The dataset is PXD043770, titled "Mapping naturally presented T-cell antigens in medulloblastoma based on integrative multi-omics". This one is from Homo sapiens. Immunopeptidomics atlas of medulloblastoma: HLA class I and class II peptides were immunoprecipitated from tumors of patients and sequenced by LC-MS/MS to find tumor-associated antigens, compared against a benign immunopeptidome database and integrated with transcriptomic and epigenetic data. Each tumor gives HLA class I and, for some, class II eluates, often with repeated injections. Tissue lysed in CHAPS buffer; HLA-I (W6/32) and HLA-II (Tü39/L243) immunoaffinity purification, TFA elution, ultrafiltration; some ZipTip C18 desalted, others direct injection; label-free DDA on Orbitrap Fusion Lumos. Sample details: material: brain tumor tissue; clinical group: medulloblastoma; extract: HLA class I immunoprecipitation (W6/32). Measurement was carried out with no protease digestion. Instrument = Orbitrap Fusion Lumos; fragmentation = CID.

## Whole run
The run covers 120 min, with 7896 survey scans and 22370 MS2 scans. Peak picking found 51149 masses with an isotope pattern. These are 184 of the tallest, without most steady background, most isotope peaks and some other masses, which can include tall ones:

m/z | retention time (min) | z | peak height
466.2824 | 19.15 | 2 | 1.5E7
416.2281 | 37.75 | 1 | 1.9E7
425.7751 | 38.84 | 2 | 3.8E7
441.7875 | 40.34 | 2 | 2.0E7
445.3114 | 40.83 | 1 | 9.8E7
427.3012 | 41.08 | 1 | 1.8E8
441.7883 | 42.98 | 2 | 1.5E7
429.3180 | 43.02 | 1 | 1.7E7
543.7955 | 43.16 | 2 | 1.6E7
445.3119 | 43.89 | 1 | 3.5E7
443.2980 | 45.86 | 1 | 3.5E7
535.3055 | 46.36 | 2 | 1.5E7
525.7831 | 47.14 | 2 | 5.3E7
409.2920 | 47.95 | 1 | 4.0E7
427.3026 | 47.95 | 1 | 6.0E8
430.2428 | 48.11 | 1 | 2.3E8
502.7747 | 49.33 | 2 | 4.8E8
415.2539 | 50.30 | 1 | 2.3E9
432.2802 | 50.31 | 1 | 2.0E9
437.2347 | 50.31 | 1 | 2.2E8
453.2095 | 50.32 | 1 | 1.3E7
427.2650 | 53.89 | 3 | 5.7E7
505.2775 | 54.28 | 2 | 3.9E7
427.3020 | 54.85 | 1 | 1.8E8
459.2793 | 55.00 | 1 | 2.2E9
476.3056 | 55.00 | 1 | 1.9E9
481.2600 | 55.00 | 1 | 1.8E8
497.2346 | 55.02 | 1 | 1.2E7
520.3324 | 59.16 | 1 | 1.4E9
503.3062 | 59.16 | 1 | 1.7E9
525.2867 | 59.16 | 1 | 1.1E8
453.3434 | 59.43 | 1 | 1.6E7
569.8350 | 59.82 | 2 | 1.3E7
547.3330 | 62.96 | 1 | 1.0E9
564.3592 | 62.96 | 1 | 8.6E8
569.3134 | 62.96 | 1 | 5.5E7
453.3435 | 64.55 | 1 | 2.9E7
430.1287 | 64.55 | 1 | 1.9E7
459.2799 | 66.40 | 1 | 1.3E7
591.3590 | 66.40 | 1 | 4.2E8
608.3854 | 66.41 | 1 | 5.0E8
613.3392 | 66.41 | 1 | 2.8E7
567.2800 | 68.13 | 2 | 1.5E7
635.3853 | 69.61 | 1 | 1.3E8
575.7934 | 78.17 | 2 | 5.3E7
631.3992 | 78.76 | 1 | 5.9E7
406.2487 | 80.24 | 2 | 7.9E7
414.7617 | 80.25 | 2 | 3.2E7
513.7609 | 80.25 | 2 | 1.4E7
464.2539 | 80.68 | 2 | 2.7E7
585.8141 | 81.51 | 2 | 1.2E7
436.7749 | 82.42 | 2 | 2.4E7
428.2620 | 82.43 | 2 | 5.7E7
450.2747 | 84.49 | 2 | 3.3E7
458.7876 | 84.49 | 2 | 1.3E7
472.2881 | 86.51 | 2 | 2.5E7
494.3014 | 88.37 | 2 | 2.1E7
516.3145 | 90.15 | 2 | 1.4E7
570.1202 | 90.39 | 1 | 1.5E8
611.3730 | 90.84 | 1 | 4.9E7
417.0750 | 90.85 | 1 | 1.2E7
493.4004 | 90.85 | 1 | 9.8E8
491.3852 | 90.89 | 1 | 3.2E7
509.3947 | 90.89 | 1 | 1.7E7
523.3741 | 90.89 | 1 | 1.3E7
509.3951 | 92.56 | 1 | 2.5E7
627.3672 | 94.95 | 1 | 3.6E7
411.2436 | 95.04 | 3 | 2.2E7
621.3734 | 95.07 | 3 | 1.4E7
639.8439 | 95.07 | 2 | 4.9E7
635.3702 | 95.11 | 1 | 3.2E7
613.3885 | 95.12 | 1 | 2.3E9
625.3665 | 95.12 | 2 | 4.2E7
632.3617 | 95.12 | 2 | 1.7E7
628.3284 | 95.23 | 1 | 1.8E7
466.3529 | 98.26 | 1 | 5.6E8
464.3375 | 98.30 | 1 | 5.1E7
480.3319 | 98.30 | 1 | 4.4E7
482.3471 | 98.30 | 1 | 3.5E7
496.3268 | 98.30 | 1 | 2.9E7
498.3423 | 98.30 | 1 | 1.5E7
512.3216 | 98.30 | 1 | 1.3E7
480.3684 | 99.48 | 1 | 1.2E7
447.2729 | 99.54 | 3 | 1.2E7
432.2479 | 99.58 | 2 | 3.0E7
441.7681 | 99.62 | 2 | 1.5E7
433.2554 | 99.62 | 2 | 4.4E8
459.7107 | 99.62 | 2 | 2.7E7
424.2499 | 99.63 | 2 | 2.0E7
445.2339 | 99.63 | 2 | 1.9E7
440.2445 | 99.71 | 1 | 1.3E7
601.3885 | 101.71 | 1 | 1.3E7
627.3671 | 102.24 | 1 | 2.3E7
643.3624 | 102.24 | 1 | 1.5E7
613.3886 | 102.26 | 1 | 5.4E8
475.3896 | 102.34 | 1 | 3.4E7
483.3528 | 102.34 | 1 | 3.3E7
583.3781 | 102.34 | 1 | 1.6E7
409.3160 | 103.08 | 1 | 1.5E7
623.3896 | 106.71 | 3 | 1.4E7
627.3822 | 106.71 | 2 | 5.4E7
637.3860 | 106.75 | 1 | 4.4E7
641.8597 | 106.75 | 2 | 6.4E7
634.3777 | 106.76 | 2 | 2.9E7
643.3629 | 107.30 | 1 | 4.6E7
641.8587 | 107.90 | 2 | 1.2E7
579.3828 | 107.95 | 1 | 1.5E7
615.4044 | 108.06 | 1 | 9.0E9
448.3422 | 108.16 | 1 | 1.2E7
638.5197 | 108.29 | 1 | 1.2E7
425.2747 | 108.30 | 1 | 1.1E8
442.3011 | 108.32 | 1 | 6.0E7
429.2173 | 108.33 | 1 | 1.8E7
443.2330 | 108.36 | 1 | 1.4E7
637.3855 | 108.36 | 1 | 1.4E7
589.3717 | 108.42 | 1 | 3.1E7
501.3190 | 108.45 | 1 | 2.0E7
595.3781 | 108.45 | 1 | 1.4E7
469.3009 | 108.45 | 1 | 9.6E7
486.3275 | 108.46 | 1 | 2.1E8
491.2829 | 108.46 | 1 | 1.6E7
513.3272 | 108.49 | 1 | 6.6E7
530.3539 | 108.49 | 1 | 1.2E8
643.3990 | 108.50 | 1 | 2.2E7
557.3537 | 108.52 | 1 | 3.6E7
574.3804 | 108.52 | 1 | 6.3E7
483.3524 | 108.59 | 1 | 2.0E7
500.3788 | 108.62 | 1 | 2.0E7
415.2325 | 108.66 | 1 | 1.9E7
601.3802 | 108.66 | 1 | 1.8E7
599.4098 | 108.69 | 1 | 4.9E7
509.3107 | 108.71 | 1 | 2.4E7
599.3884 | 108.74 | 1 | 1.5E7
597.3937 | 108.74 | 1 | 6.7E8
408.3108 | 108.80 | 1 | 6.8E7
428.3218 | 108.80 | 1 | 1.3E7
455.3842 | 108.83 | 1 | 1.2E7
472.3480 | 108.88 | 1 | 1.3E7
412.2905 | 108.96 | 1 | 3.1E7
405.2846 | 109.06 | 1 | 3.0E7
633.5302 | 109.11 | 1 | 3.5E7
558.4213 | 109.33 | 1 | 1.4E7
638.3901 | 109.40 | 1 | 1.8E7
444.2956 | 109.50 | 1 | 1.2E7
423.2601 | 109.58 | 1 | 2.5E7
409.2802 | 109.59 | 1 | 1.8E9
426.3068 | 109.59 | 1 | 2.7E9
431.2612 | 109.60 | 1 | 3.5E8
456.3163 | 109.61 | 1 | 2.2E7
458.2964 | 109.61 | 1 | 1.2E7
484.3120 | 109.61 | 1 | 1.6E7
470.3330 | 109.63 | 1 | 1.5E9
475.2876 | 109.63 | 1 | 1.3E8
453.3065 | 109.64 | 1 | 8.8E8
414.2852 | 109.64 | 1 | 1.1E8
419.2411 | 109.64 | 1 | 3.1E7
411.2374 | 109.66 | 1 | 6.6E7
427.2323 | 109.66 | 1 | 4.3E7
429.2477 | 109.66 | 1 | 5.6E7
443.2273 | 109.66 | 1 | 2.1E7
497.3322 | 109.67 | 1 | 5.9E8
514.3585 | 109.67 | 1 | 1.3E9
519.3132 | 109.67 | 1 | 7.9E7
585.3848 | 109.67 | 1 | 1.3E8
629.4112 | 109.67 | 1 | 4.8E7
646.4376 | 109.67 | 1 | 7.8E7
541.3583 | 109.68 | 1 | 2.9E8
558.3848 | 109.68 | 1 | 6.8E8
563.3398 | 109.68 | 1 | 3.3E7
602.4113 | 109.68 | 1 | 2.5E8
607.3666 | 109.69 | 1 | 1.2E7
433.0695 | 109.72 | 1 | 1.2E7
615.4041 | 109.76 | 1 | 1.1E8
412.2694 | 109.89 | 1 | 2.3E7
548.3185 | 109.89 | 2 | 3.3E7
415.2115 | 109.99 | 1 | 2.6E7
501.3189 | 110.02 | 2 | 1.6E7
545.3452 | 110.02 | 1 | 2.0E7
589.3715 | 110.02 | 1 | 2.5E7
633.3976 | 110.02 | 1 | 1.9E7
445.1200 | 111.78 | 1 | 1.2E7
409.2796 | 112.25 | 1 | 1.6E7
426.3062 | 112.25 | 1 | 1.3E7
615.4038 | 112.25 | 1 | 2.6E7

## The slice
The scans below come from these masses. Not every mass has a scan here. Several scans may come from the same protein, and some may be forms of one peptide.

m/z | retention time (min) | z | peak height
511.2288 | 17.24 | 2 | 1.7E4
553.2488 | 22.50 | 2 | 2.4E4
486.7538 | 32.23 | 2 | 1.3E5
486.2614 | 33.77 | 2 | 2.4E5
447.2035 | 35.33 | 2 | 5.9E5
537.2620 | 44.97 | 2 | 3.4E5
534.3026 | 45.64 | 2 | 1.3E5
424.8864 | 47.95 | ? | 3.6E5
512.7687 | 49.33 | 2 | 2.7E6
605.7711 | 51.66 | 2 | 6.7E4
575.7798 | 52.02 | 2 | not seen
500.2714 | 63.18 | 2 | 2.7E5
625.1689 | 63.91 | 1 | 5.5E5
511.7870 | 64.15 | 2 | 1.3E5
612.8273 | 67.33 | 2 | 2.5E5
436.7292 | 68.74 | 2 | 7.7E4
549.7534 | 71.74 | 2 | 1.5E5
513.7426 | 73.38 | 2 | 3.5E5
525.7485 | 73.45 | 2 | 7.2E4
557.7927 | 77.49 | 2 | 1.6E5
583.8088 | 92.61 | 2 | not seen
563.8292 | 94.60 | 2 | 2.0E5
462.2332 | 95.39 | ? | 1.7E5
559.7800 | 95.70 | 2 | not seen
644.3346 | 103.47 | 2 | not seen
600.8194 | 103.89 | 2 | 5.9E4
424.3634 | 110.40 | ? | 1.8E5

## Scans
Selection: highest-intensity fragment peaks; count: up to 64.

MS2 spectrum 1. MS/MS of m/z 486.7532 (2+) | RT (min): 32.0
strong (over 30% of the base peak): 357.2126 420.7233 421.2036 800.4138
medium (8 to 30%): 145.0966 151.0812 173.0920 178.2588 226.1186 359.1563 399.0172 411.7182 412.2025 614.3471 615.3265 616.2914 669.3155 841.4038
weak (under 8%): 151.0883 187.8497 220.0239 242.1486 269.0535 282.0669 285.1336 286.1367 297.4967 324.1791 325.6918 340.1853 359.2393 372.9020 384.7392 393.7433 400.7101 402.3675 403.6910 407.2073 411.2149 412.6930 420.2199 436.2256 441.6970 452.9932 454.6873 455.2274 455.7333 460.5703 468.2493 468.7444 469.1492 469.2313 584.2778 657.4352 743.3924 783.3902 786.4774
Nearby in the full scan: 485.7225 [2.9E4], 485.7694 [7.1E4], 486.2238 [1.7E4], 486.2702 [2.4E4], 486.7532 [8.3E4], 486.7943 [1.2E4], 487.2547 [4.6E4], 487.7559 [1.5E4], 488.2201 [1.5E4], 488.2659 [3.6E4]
Top hit: TAGEKEPQL
Probability correct: 99%
Fragment ions: 357.2126 y3; 614.3471 y5; 743.3924 y6; 800.4138 y7; 400.7101 y7++; 436.2256 y8++; 173.0920 b2; 359.1563 b4; 616.2914 b6; 841.4038 b8; 421.2036 b8++; 242.1486 y2-H2O; 340.1853 y3-NH3; 468.2493 y4-H2O; 783.3902 y7-NH3; 412.2025 b8-H2O++; 412.6930 b8-NH3++; 145.0966 a2; 226.1186 int. PQ

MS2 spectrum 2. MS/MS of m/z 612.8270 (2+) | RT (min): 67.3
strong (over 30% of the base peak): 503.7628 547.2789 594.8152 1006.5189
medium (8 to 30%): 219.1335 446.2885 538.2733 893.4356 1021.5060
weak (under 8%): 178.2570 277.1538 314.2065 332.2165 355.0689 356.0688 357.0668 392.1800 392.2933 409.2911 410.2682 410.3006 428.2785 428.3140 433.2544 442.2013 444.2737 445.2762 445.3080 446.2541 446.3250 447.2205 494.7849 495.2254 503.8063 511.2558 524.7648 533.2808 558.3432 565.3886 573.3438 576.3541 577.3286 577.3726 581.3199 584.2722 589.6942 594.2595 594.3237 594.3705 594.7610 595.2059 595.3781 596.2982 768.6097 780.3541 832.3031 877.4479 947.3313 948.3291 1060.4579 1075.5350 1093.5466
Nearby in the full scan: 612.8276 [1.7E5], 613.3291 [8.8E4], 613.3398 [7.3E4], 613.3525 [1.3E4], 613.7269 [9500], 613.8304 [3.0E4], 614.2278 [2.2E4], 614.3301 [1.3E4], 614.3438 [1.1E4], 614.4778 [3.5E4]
Top hit: HPISSEELLSL
Probability correct: 99%
Fragment ions: 219.1335 y2; 332.2165 y3; 877.4479 y8; 780.3541 b7; 893.4356 b8; 447.2205 b8++; 1006.5189 b9; 503.7628 b9++; 1093.5466 b10; 547.2789 b10++; 314.2065 y3-H2O; 1075.5350 b10-H2O; 538.2733 b10-H2O++

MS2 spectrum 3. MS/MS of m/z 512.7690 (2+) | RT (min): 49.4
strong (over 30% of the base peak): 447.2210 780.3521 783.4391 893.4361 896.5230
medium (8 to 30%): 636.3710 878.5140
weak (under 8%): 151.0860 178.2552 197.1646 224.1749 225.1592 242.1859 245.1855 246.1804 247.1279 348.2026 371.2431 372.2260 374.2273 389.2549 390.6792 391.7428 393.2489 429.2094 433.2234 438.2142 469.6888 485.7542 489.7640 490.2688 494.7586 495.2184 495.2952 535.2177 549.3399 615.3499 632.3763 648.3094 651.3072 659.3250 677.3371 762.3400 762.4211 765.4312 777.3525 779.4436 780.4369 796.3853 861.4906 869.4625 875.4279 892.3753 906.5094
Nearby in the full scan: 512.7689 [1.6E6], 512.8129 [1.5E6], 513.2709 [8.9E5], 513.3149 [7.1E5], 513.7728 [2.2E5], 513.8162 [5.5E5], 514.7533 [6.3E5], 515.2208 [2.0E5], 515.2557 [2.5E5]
Relative to scan 2, this peptide measures about 200.12 Da lighter. Shared peaks include scan 2's b7, b8 and b8++. Moved by the same mass: scan 2's y8 to 677.3371 (y6 here).
Top hit: HPISSEELL
Probability correct: 99%
Fragment ions: 245.1855 y2; 374.2273 y3; 677.3371 y6; 348.2026 b3; 651.3072 b6; 780.3521 b7; 390.6792 b7++; 893.4361 b8; 447.2210 b8++; 659.3250 y6-H2O; 869.4625 y8-H2O; 762.3400 b7-H2O; 875.4279 b8-H2O; 438.2142 b8-H2O++

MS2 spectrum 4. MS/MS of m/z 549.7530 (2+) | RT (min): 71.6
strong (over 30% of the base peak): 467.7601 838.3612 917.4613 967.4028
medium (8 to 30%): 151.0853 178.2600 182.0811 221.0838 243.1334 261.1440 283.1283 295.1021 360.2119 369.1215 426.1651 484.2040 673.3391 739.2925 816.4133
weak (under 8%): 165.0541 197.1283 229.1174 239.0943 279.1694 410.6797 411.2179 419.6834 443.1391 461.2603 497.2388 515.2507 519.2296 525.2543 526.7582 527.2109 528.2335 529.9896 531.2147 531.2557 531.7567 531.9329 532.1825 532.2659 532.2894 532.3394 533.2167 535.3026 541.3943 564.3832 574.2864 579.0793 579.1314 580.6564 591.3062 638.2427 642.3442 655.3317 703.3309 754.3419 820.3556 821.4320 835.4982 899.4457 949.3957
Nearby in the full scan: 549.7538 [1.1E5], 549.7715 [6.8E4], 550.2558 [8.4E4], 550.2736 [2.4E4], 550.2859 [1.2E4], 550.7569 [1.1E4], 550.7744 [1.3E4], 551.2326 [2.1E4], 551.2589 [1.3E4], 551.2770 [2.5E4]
Top hit: FYDPDTVEL
Probability correct: 99%
Fragment ions: 261.1440 y2; 360.2119 y3; 461.2603 y4; 673.3391 y6; 426.1651 b3; 638.2427 b5; 739.2925 b6; 838.3612 b7; 967.4028 b8; 243.1334 y2-H2O; 655.3317 y6-H2O; 820.3556 b7-H2O; 949.3957 b8-H2O; 229.1174 int. VE
Probably co-isolated: APLYEEITY (2+), giving 182.0811 y1; 283.1283 y2; 525.2543 y4; 574.2864 b5; 703.3309 b6; 816.4133 b7; 917.4613 b8

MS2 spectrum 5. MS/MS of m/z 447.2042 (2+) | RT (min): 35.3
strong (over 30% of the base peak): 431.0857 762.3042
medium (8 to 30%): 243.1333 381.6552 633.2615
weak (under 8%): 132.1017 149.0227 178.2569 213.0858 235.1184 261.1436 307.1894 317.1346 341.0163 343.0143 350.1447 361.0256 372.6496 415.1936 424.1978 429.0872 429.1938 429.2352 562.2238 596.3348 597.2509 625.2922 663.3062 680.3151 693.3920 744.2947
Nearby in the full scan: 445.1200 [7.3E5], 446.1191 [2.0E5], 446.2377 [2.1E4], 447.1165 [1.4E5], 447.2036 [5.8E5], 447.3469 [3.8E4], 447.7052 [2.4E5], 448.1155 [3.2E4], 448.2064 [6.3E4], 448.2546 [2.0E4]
Top hit: HPDPDAEL
Probability correct: 98%
Fragment ions: 132.1017 y1; 261.1436 y2; 235.1184 b2; 350.1447 b3; 562.2238 b5; 633.2615 b6; 317.1346 b6++; 762.3042 b7; 381.6552 b7++; 243.1333 y2-H2O; 429.1938 y4-H2O; 744.2947 b7-H2O; 372.6496 b7-H2O++; 213.0858 int. PD

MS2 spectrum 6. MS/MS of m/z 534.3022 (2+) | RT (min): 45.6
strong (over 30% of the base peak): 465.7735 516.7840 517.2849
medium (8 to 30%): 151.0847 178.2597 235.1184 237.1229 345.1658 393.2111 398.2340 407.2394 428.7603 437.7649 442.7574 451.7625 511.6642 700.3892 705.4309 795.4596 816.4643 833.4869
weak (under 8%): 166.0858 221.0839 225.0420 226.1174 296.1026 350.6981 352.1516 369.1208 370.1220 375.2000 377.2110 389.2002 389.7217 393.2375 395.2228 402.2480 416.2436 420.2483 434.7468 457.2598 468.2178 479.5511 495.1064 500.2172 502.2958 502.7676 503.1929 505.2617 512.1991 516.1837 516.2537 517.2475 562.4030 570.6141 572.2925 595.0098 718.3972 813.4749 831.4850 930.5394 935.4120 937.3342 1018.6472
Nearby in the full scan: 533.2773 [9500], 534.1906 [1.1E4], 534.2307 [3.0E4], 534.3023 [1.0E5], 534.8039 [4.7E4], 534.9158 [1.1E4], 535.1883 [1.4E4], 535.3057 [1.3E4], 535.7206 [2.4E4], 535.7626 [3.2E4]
Top hit: HPQINKIAF
Probability correct: 99%
Fragment ions: 166.0858 y1; 237.1229 y2; 705.4309 y6; 833.4869 y7; 930.5394 y8; 465.7735 y8++; 235.1184 b2; 718.3972 b6; 831.4850 b7; 416.2436 b7++; 451.7625 b8++; 816.4643 y7-NH3; 457.2598 y8-NH3++; 345.1658 b3-H2O; 572.2925 b5-H2O; 700.3892 b6-H2O; 350.6981 b6-H2O++; 813.4749 b7-H2O; 407.2394 b7-H2O++; 442.7574 b8-H2O++

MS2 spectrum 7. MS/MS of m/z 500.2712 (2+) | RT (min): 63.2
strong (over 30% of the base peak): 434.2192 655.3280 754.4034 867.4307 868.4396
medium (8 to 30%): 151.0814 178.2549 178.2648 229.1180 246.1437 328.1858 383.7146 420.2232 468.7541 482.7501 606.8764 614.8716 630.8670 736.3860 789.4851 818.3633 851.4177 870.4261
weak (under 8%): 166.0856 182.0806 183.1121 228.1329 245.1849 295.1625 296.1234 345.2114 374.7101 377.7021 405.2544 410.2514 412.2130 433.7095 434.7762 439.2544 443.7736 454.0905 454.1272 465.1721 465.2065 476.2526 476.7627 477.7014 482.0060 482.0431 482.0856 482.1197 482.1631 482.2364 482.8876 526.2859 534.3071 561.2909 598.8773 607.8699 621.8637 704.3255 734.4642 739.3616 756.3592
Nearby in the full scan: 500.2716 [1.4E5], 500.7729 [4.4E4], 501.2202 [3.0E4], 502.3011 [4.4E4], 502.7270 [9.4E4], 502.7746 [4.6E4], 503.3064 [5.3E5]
Top hit: IPVESEVNL
Probability correct: 99%
Fragment ions: 246.1437 y2; 345.2114 y3; 561.2909 y5; 439.2544 b4; 526.2859 b5; 655.3280 b6; 754.4034 b7; 868.4396 b8; 228.1329 y2-H2O; 229.1180 y2-NH3; 328.1858 y3-NH3; 736.3860 b7-H2O; 851.4177 b8-NH3

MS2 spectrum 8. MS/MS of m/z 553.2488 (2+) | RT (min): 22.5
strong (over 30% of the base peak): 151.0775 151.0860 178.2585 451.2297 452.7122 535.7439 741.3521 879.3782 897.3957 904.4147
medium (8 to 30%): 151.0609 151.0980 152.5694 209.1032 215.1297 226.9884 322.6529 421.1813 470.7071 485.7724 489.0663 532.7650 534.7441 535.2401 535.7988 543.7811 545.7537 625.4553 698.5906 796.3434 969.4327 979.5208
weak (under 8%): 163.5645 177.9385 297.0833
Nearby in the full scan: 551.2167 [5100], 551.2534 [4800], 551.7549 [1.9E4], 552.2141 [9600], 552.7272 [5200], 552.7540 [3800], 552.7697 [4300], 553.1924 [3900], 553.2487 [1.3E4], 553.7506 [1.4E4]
Top hit: HATESEERF
Probability correct: 99%
Fragment ions: 451.2297 y3; 796.3434 y6; 897.3957 y7; 209.1032 b2; 470.7071 b8++; 879.3782 y7-H2O; 421.1813 b4-H2O

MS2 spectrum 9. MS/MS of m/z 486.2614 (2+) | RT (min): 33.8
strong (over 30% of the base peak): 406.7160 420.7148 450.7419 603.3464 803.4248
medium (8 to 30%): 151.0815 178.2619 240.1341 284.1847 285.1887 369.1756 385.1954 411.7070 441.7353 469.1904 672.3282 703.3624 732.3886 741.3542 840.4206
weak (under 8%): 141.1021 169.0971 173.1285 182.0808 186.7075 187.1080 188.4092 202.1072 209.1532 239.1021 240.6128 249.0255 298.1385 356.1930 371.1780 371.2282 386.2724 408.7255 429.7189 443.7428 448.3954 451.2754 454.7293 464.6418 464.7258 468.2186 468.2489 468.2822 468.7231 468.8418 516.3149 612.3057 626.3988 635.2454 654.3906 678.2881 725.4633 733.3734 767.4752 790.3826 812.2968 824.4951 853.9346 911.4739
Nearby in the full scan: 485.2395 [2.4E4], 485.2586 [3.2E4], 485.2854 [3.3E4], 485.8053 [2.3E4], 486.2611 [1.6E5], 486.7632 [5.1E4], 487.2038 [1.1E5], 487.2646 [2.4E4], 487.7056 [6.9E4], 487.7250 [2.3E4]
Top hit: APAESREVL
Probability correct: 99%
Fragment ions: 516.3149 y4; 603.3464 y5; 732.3886 y6; 803.4248 y7; 450.7419 y8++; 169.0971 b2; 240.1341 b3; 369.1756 b4; 612.3057 b6; 741.3542 b7; 371.1780 b7++; 840.4206 b8; 420.7148 b8++; 441.7353 y8-H2O++; 411.7070 b8-H2O++; 141.1021 a2; 298.1385 int. PAE

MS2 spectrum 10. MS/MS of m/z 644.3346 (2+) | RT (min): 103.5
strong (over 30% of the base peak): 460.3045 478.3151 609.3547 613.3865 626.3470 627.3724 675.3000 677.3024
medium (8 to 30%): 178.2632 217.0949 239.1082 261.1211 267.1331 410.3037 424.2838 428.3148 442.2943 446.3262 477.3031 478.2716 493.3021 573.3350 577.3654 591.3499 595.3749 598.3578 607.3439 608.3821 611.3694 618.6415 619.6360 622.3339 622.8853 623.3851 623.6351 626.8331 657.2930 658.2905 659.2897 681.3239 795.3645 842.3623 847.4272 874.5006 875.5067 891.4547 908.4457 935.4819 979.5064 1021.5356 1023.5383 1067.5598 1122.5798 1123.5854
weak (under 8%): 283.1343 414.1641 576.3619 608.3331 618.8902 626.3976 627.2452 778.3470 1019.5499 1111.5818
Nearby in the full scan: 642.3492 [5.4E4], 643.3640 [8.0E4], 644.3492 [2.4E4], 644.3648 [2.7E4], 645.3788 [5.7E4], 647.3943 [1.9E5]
Top hit: SYYGPLNLLTF
Probability correct: 90%
Fragment ions: 267.1331 y2; 493.3021 y4; 607.3439 y5; 874.5006 y8; 414.1641 b3; 681.3239 b6; 795.3645 b7; 908.4457 b8; 1021.5356 b9; 1122.5798 b10; 1019.5499 y9-H2O; 875.5067 y8 iso1; 1123.5854 b10 iso1

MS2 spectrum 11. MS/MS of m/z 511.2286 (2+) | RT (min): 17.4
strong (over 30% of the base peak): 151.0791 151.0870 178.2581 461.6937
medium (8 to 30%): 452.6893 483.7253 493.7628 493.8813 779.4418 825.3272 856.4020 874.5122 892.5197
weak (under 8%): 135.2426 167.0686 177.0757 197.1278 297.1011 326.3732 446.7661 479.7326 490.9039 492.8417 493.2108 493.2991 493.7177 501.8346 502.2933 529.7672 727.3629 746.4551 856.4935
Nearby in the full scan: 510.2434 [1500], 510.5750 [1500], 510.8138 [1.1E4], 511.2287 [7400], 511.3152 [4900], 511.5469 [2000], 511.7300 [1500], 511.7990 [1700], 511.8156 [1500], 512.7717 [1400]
Top hit: VPSKDAEEM(+15.99)
Probability correct: 99%
Fragment ions: 825.3272 y7; 461.6937 y8++; 197.1278 b2; 727.3629 b7; 856.4020 b8; 452.6893 y8-H2O++

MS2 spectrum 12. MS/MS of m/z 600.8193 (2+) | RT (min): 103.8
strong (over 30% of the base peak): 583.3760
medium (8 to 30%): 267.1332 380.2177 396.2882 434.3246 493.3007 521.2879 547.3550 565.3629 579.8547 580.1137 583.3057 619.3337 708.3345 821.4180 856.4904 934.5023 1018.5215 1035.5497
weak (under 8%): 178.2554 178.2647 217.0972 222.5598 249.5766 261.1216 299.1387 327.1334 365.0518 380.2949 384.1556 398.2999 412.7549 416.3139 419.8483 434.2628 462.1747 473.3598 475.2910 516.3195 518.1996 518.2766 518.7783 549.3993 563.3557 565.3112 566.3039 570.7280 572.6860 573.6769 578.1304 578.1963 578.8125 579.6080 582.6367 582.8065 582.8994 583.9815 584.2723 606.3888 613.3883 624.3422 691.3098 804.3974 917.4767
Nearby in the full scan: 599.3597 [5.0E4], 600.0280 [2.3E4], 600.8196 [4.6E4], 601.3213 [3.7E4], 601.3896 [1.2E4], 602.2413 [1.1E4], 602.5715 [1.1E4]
Compared with scan 10, this peptide measures about 87.03 Da lighter. Recurring here: scan 10's y2 and y4. Moved by the same mass: that scan's b3 to 327.1334 (b2 here), b7 to 708.3345 (b6 here), b8 to 821.4180 (b7 here), b9 to 934.5023 (b8 here), b10 to 1035.5497 (b9 here).
Top hit: YYGPLNLLTF
Probability correct: 99%
Fragment ions: 267.1332 y2; 380.2177 y3; 493.3007 y4; 327.1334 b2; 384.1556 b3; 708.3345 b6; 821.4180 b7; 934.5023 b8; 1035.5497 b9; 475.2910 y4-H2O; 856.4904 y8-H2O; 691.3098 b6-NH3; 804.3974 b7-NH3; 917.4767 b8-NH3; 1018.5215 b9-NH3; 299.1387 a2

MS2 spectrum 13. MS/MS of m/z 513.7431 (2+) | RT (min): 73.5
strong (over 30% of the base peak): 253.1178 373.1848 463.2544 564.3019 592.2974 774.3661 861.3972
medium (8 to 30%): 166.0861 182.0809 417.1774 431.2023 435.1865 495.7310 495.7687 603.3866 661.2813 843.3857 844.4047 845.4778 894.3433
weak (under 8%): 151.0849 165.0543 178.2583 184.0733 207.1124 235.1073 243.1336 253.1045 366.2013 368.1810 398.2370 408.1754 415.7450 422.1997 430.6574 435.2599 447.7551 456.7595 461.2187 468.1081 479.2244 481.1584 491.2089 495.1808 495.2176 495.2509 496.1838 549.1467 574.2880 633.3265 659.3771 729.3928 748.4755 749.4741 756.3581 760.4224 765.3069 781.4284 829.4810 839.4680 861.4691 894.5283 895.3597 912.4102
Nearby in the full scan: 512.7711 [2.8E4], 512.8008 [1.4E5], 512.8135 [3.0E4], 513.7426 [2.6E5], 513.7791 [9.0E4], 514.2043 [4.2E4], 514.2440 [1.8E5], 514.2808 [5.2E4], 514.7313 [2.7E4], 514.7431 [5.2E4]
Top hit: SPSYPEISF
Probability correct: 99%
Fragment ions: 166.0861 y1; 253.1178 y2; 366.2013 y3; 592.2974 y5; 435.1865 b4; 661.2813 b6; 774.3661 b7; 861.3972 b8; 235.1073 y2-H2O; 574.2880 y5-H2O; 417.1774 b4-H2O; 756.3581 b7-H2O; 843.3857 b8-H2O; 243.1336 int. EI

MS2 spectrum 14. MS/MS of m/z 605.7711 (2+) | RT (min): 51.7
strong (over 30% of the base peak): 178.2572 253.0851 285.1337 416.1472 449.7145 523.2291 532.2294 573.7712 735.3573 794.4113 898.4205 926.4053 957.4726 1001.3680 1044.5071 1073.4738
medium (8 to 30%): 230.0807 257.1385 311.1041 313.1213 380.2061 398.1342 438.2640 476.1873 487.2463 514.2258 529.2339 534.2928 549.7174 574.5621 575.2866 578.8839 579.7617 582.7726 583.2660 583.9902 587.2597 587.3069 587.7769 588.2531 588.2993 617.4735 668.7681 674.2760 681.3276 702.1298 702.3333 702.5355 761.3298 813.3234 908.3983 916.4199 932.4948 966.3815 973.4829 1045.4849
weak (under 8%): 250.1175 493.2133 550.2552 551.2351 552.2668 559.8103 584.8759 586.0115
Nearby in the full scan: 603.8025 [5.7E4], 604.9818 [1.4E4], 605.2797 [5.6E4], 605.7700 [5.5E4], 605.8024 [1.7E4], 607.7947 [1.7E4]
Top hit: HFIAEHYM(+15.99)F
Probability correct: 99%
Fragment ions: 313.1213 y2; 476.1873 y3; 813.3234 y6; 926.4053 y7; 1073.4738 y8; 285.1337 b2; 735.3573 b6; 898.4205 b7; 449.7145 b7++; 523.2291 b8++; 908.3983 y7-H2O; 380.2061 b3-H2O; 514.2258 b8-H2O++; 257.1385 a2; 573.7712 precursor-CH4SO++

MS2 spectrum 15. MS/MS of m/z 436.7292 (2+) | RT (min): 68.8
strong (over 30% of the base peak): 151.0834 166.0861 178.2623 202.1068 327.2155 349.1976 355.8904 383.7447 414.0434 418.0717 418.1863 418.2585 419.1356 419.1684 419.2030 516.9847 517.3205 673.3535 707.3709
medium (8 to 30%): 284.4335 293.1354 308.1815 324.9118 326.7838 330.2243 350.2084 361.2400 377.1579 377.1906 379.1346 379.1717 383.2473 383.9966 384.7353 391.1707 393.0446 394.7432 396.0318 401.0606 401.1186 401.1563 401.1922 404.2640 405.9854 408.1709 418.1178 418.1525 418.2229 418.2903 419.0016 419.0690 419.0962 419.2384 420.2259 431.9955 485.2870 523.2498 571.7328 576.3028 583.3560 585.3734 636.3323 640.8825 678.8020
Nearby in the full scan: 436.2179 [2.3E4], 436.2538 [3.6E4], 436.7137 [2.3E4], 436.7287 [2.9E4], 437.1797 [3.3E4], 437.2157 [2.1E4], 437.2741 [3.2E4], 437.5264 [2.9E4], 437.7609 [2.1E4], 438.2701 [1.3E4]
Top hit: GAAPPELAF
Probability correct: 90%
Fragment ions: 166.0861 y1; 350.2084 y3; 576.3028 y5; 673.3535 y6; 523.2498 b6; 636.3323 b7; 707.3709 b8

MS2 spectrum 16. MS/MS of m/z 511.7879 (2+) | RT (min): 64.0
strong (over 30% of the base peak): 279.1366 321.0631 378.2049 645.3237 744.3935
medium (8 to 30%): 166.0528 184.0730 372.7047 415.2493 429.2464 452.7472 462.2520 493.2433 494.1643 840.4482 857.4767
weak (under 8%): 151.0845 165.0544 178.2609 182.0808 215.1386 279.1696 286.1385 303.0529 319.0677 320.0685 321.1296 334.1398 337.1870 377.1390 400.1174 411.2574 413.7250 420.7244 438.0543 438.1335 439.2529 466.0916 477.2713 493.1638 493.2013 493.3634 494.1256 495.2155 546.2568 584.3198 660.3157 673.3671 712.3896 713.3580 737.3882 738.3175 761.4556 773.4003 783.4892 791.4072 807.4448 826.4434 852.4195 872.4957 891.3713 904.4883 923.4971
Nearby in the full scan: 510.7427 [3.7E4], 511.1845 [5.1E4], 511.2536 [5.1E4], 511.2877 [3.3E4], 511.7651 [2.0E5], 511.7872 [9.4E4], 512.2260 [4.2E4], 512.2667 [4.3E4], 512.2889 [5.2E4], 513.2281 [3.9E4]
Top hit: VPIEPHALF
Probability correct: 99%
Fragment ions: 279.1696 y2; 584.3198 y5; 713.3580 y6; 826.4434 y7; 413.7250 y7++; 923.4971 y8; 462.2520 y8++; 439.2529 b4; 673.3671 b6; 337.1870 b6++; 744.3935 b7; 372.7047 b7++; 857.4767 b8; 429.2464 b8++; 411.2574 a4
Probably co-isolated: VADPYVVIM(+15.99) (2+), giving 166.0528 y1; 279.1366 y2; 286.1385 b3; 378.2049 y3; 477.2713 y4; 546.2568 b5; 645.3237 b6; 737.3882 y6; 852.4195 y7

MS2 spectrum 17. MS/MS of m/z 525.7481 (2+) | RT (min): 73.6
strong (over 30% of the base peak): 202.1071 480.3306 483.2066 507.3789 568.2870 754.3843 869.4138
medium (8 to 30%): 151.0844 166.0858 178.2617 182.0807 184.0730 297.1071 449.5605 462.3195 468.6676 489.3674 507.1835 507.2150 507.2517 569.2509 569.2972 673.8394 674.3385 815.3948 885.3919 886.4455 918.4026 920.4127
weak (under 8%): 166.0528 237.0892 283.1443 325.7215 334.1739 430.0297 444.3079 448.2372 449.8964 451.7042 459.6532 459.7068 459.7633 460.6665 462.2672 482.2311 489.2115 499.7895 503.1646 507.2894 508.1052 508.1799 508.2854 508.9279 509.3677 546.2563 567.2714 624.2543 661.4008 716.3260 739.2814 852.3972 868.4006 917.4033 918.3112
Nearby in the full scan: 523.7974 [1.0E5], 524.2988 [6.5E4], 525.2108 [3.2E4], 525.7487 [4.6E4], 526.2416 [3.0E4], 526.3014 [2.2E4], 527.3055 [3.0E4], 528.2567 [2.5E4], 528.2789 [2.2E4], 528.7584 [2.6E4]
Top hit: WPNGISVDY
Probability correct: 80%
Fragment ions: 182.0807 y1; 297.1071 y2; 483.2066 y4; 568.2870 b5; 754.3843 b7; 869.4138 b8

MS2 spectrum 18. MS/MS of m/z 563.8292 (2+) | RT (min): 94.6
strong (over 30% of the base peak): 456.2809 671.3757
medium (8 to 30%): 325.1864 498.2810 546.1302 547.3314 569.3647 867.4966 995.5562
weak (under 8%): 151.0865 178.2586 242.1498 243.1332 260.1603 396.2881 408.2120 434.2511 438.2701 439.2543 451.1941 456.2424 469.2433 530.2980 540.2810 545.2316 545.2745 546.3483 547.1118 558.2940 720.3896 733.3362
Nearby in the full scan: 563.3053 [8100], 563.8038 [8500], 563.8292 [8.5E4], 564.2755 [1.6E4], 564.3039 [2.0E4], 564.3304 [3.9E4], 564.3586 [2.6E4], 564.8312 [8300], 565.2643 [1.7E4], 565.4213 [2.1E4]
Top hit: FPEALIPVQL
Probability correct: 90%
Fragment ions: 260.1603 y2; 456.2809 y4; 569.3647 y5; 558.2940 b5; 671.3757 b6; 867.4966 b8; 995.5562 b9; 242.1498 y2-H2O; 243.1332 y2-NH3; 438.2701 y4-H2O; 439.2543 y4-NH3; 540.2810 b5-H2O; 530.2980 a5; 325.1864 int. PVQ

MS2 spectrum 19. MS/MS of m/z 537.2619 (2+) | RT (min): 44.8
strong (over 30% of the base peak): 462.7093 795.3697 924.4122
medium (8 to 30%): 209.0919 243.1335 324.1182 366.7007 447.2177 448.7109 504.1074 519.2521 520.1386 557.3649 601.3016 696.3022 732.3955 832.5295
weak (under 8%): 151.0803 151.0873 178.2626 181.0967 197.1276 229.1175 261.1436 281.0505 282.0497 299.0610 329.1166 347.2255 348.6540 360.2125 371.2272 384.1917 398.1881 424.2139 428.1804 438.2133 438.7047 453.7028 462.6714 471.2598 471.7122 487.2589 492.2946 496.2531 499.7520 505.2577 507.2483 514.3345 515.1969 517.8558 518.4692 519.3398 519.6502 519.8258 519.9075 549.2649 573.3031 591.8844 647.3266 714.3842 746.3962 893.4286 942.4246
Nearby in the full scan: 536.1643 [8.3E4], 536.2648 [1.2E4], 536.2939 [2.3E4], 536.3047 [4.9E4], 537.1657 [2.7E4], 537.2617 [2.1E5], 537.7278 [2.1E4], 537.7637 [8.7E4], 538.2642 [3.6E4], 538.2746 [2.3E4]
Top hit: EPDPKM(+15.99)VEL
Probability correct: 99%
Fragment ions: 261.1436 y2; 360.2125 y3; 507.2483 y4; 732.3955 y6; 366.7007 y6++; 424.2139 y7++; 942.4246 b8; 471.7122 b8++; 243.1335 y2-H2O; 714.3842 y6-H2O; 209.0919 b2-H2O; 324.1182 b3-H2O; 549.2649 b5-H2O; 696.3022 b6-H2O; 348.6540 b6-H2O++; 795.3697 b7-H2O; 398.1881 b7-H2O++; 924.4122 b8-H2O; 462.7093 b8-H2O++; 229.1175 int. VE; 601.3016 int. PKM(+15.99)VE

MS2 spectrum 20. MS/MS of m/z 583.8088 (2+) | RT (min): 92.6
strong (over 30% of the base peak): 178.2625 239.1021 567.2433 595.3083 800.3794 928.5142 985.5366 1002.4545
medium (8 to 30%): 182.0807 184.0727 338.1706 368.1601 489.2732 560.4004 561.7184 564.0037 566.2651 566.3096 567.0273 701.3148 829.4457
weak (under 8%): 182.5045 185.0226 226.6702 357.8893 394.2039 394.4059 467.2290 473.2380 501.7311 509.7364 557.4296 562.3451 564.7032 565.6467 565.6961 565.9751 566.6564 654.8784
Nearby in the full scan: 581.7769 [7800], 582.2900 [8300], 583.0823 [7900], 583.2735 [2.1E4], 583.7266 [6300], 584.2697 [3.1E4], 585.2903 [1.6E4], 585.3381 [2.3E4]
Top hit: FPLDVGSIVGY
Probability correct: 99%
Fragment ions: 182.0807 y1; 239.1021 y2; 338.1706 y3; 595.3083 y6; 473.2380 b4; 829.4457 b8; 928.5142 b9; 985.5366 b10

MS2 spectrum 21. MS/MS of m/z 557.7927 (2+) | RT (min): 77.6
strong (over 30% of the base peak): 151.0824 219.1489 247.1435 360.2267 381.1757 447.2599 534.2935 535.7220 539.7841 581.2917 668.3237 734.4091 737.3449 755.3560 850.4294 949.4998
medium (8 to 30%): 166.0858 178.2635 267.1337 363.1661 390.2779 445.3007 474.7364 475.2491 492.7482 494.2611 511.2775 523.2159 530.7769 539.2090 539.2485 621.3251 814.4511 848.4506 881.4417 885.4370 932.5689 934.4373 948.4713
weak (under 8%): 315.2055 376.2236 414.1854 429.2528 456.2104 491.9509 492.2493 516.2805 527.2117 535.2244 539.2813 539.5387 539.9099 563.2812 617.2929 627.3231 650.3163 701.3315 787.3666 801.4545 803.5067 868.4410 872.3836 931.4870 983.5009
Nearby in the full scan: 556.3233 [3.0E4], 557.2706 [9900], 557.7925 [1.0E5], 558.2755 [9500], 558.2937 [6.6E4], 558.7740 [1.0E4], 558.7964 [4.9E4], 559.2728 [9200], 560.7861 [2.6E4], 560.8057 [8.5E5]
Top hit: VFISSSLNTF
Probability correct: 99%
Fragment ions: 166.0858 y1; 267.1337 y2; 381.1757 y3; 494.2611 y4; 581.2917 y5; 668.3237 y6; 755.3560 y7; 868.4410 y8; 247.1435 b2; 360.2267 b3; 447.2599 b4; 534.2935 b5; 621.3251 b6; 734.4091 b7; 848.4506 b8; 949.4998 b9; 363.1661 y3-H2O; 563.2812 y5-H2O; 650.3163 y6-H2O; 737.3449 y7-H2O; 850.4294 y8-H2O; 429.2528 b4-H2O; 516.2805 b5-H2O; 931.4870 b9-H2O; 219.1489 a2

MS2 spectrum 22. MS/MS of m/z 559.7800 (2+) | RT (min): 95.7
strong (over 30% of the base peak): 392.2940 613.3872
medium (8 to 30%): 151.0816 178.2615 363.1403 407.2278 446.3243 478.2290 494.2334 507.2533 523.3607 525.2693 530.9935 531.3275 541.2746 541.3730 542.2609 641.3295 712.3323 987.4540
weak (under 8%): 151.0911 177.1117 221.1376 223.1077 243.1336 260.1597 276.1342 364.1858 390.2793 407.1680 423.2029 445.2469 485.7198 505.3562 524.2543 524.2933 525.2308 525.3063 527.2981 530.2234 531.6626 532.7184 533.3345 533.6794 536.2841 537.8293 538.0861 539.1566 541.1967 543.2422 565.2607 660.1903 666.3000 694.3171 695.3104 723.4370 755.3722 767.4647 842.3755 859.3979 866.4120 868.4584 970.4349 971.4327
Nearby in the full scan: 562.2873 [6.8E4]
Top hit: SYLNSFFQL
Probability correct: 99%
Fragment ions: 260.1597 y2; 407.2278 y3; 641.3295 y5; 755.3722 y6; 868.4584 y7; 364.1858 b3; 478.2290 b4; 565.2607 b5; 712.3323 b6; 859.3979 b7; 987.4540 b8; 243.1336 y2-NH3; 536.2841 y4-H2O; 694.3171 b6-H2O; 842.3755 b7-NH3; 970.4349 b8-NH3; 223.1077 a2; 423.2029 int. FFQ

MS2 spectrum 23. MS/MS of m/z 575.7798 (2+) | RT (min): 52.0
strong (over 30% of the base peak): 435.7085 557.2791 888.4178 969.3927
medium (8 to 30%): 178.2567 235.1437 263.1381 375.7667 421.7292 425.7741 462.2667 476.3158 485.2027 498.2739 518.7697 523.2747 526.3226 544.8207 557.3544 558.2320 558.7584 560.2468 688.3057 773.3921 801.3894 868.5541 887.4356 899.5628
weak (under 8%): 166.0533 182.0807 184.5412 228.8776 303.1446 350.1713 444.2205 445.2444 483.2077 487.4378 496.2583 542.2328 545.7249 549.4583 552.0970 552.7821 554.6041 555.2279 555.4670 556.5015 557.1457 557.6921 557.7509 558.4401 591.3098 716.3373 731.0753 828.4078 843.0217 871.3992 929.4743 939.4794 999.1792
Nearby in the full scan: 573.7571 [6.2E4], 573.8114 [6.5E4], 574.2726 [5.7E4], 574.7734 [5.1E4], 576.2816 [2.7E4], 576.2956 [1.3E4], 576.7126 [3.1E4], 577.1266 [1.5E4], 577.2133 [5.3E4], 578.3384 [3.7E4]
Top hit: VYSLQEQHF
Probability correct: 99%
Fragment ions: 303.1446 y2; 560.2468 y4; 688.3057 y5; 801.3894 y6; 888.4178 y7; 263.1381 b2; 350.1713 b3; 591.3098 b5; 542.2328 y4-H2O; 871.3992 y7-NH3; 435.7085 y7-H2O++; 445.2444 b4-H2O; 235.1437 a2

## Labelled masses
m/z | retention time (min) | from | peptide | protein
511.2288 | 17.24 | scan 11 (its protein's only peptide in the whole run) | VPSKDAEEM(+15.99) | USP37 (rests on one peptide)
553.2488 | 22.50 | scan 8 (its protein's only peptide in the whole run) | HATESEERF | EMILIN1 (rests on one peptide)
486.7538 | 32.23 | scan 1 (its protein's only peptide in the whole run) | TAGEKEPQL | ARHGEF40 (rests on one peptide)
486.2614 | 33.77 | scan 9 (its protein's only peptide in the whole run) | APAESREVL | PCDH12 (rests on one peptide)
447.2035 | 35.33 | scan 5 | HPDPDAEL | RBM25
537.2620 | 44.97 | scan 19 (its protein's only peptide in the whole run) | EPDPKM(+15.99)VEL | UNC45A (rests on one peptide)
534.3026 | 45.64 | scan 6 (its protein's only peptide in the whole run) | HPQINKIAF | ALDH1A3 (rests on one peptide)
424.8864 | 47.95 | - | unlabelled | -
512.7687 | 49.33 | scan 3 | HPISSEELL | ETS1
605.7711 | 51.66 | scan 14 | HFIAEHYM(+15.99)F | DEGS1
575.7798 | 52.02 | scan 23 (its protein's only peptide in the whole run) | VYSLQEQHF | SLC30A7 (rests on one peptide)
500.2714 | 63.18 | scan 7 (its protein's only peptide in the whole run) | IPVESEVNL | HELLS (rests on one peptide)
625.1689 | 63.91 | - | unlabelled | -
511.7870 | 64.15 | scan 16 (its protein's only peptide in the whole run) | VPIEPHALF | IL1RN (rests on one peptide)
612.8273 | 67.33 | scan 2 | HPISSEELLSL | ETS1
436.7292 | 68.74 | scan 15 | GAAPPELAF | ZCCHC24
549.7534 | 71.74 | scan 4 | FYDPDTVEL | DPY19L4 (or a close relative)
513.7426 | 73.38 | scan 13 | SPSYPEISF | COMMD3
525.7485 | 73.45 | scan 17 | WPNGISVDY (uncertain) | LRP1, if the peptide is right
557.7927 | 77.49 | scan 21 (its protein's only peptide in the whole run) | VFISSSLNTF | TBCB (rests on one peptide)
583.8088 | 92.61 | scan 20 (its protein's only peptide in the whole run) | FPLDVGSIVGY | PREP (rests on one peptide)
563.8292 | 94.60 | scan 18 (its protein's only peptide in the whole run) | FPEALIPVQL | ATP2A2 (rests on one peptide)
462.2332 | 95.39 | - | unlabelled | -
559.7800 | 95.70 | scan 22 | SYLNSFFQL | ZCCHC24
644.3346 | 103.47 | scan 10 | SYYGPLNLLTF | DEGS1
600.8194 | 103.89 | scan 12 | YYGPLNLLTF | DEGS1
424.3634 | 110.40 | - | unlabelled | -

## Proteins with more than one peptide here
- Scans 2 and 3: 2 peptides of Protein C-ets-1 (ETS1, P14921). These scans cover residues 189-199 of its 441 residues.
- Scans 10, 12 and 14: 3 peptides of Sphingolipid delta(4)-desaturase DES1 (DEGS1, O15121). These scans cover residues 228-236 and 244-254 of its 323 residues.
- Scans 15 and 22: 2 peptides of Zinc finger CCHC domain-containing protein 24 (ZCCHC24, Q8N2G6). These scans cover residues 47-55 and 70-78 of its 241 residues.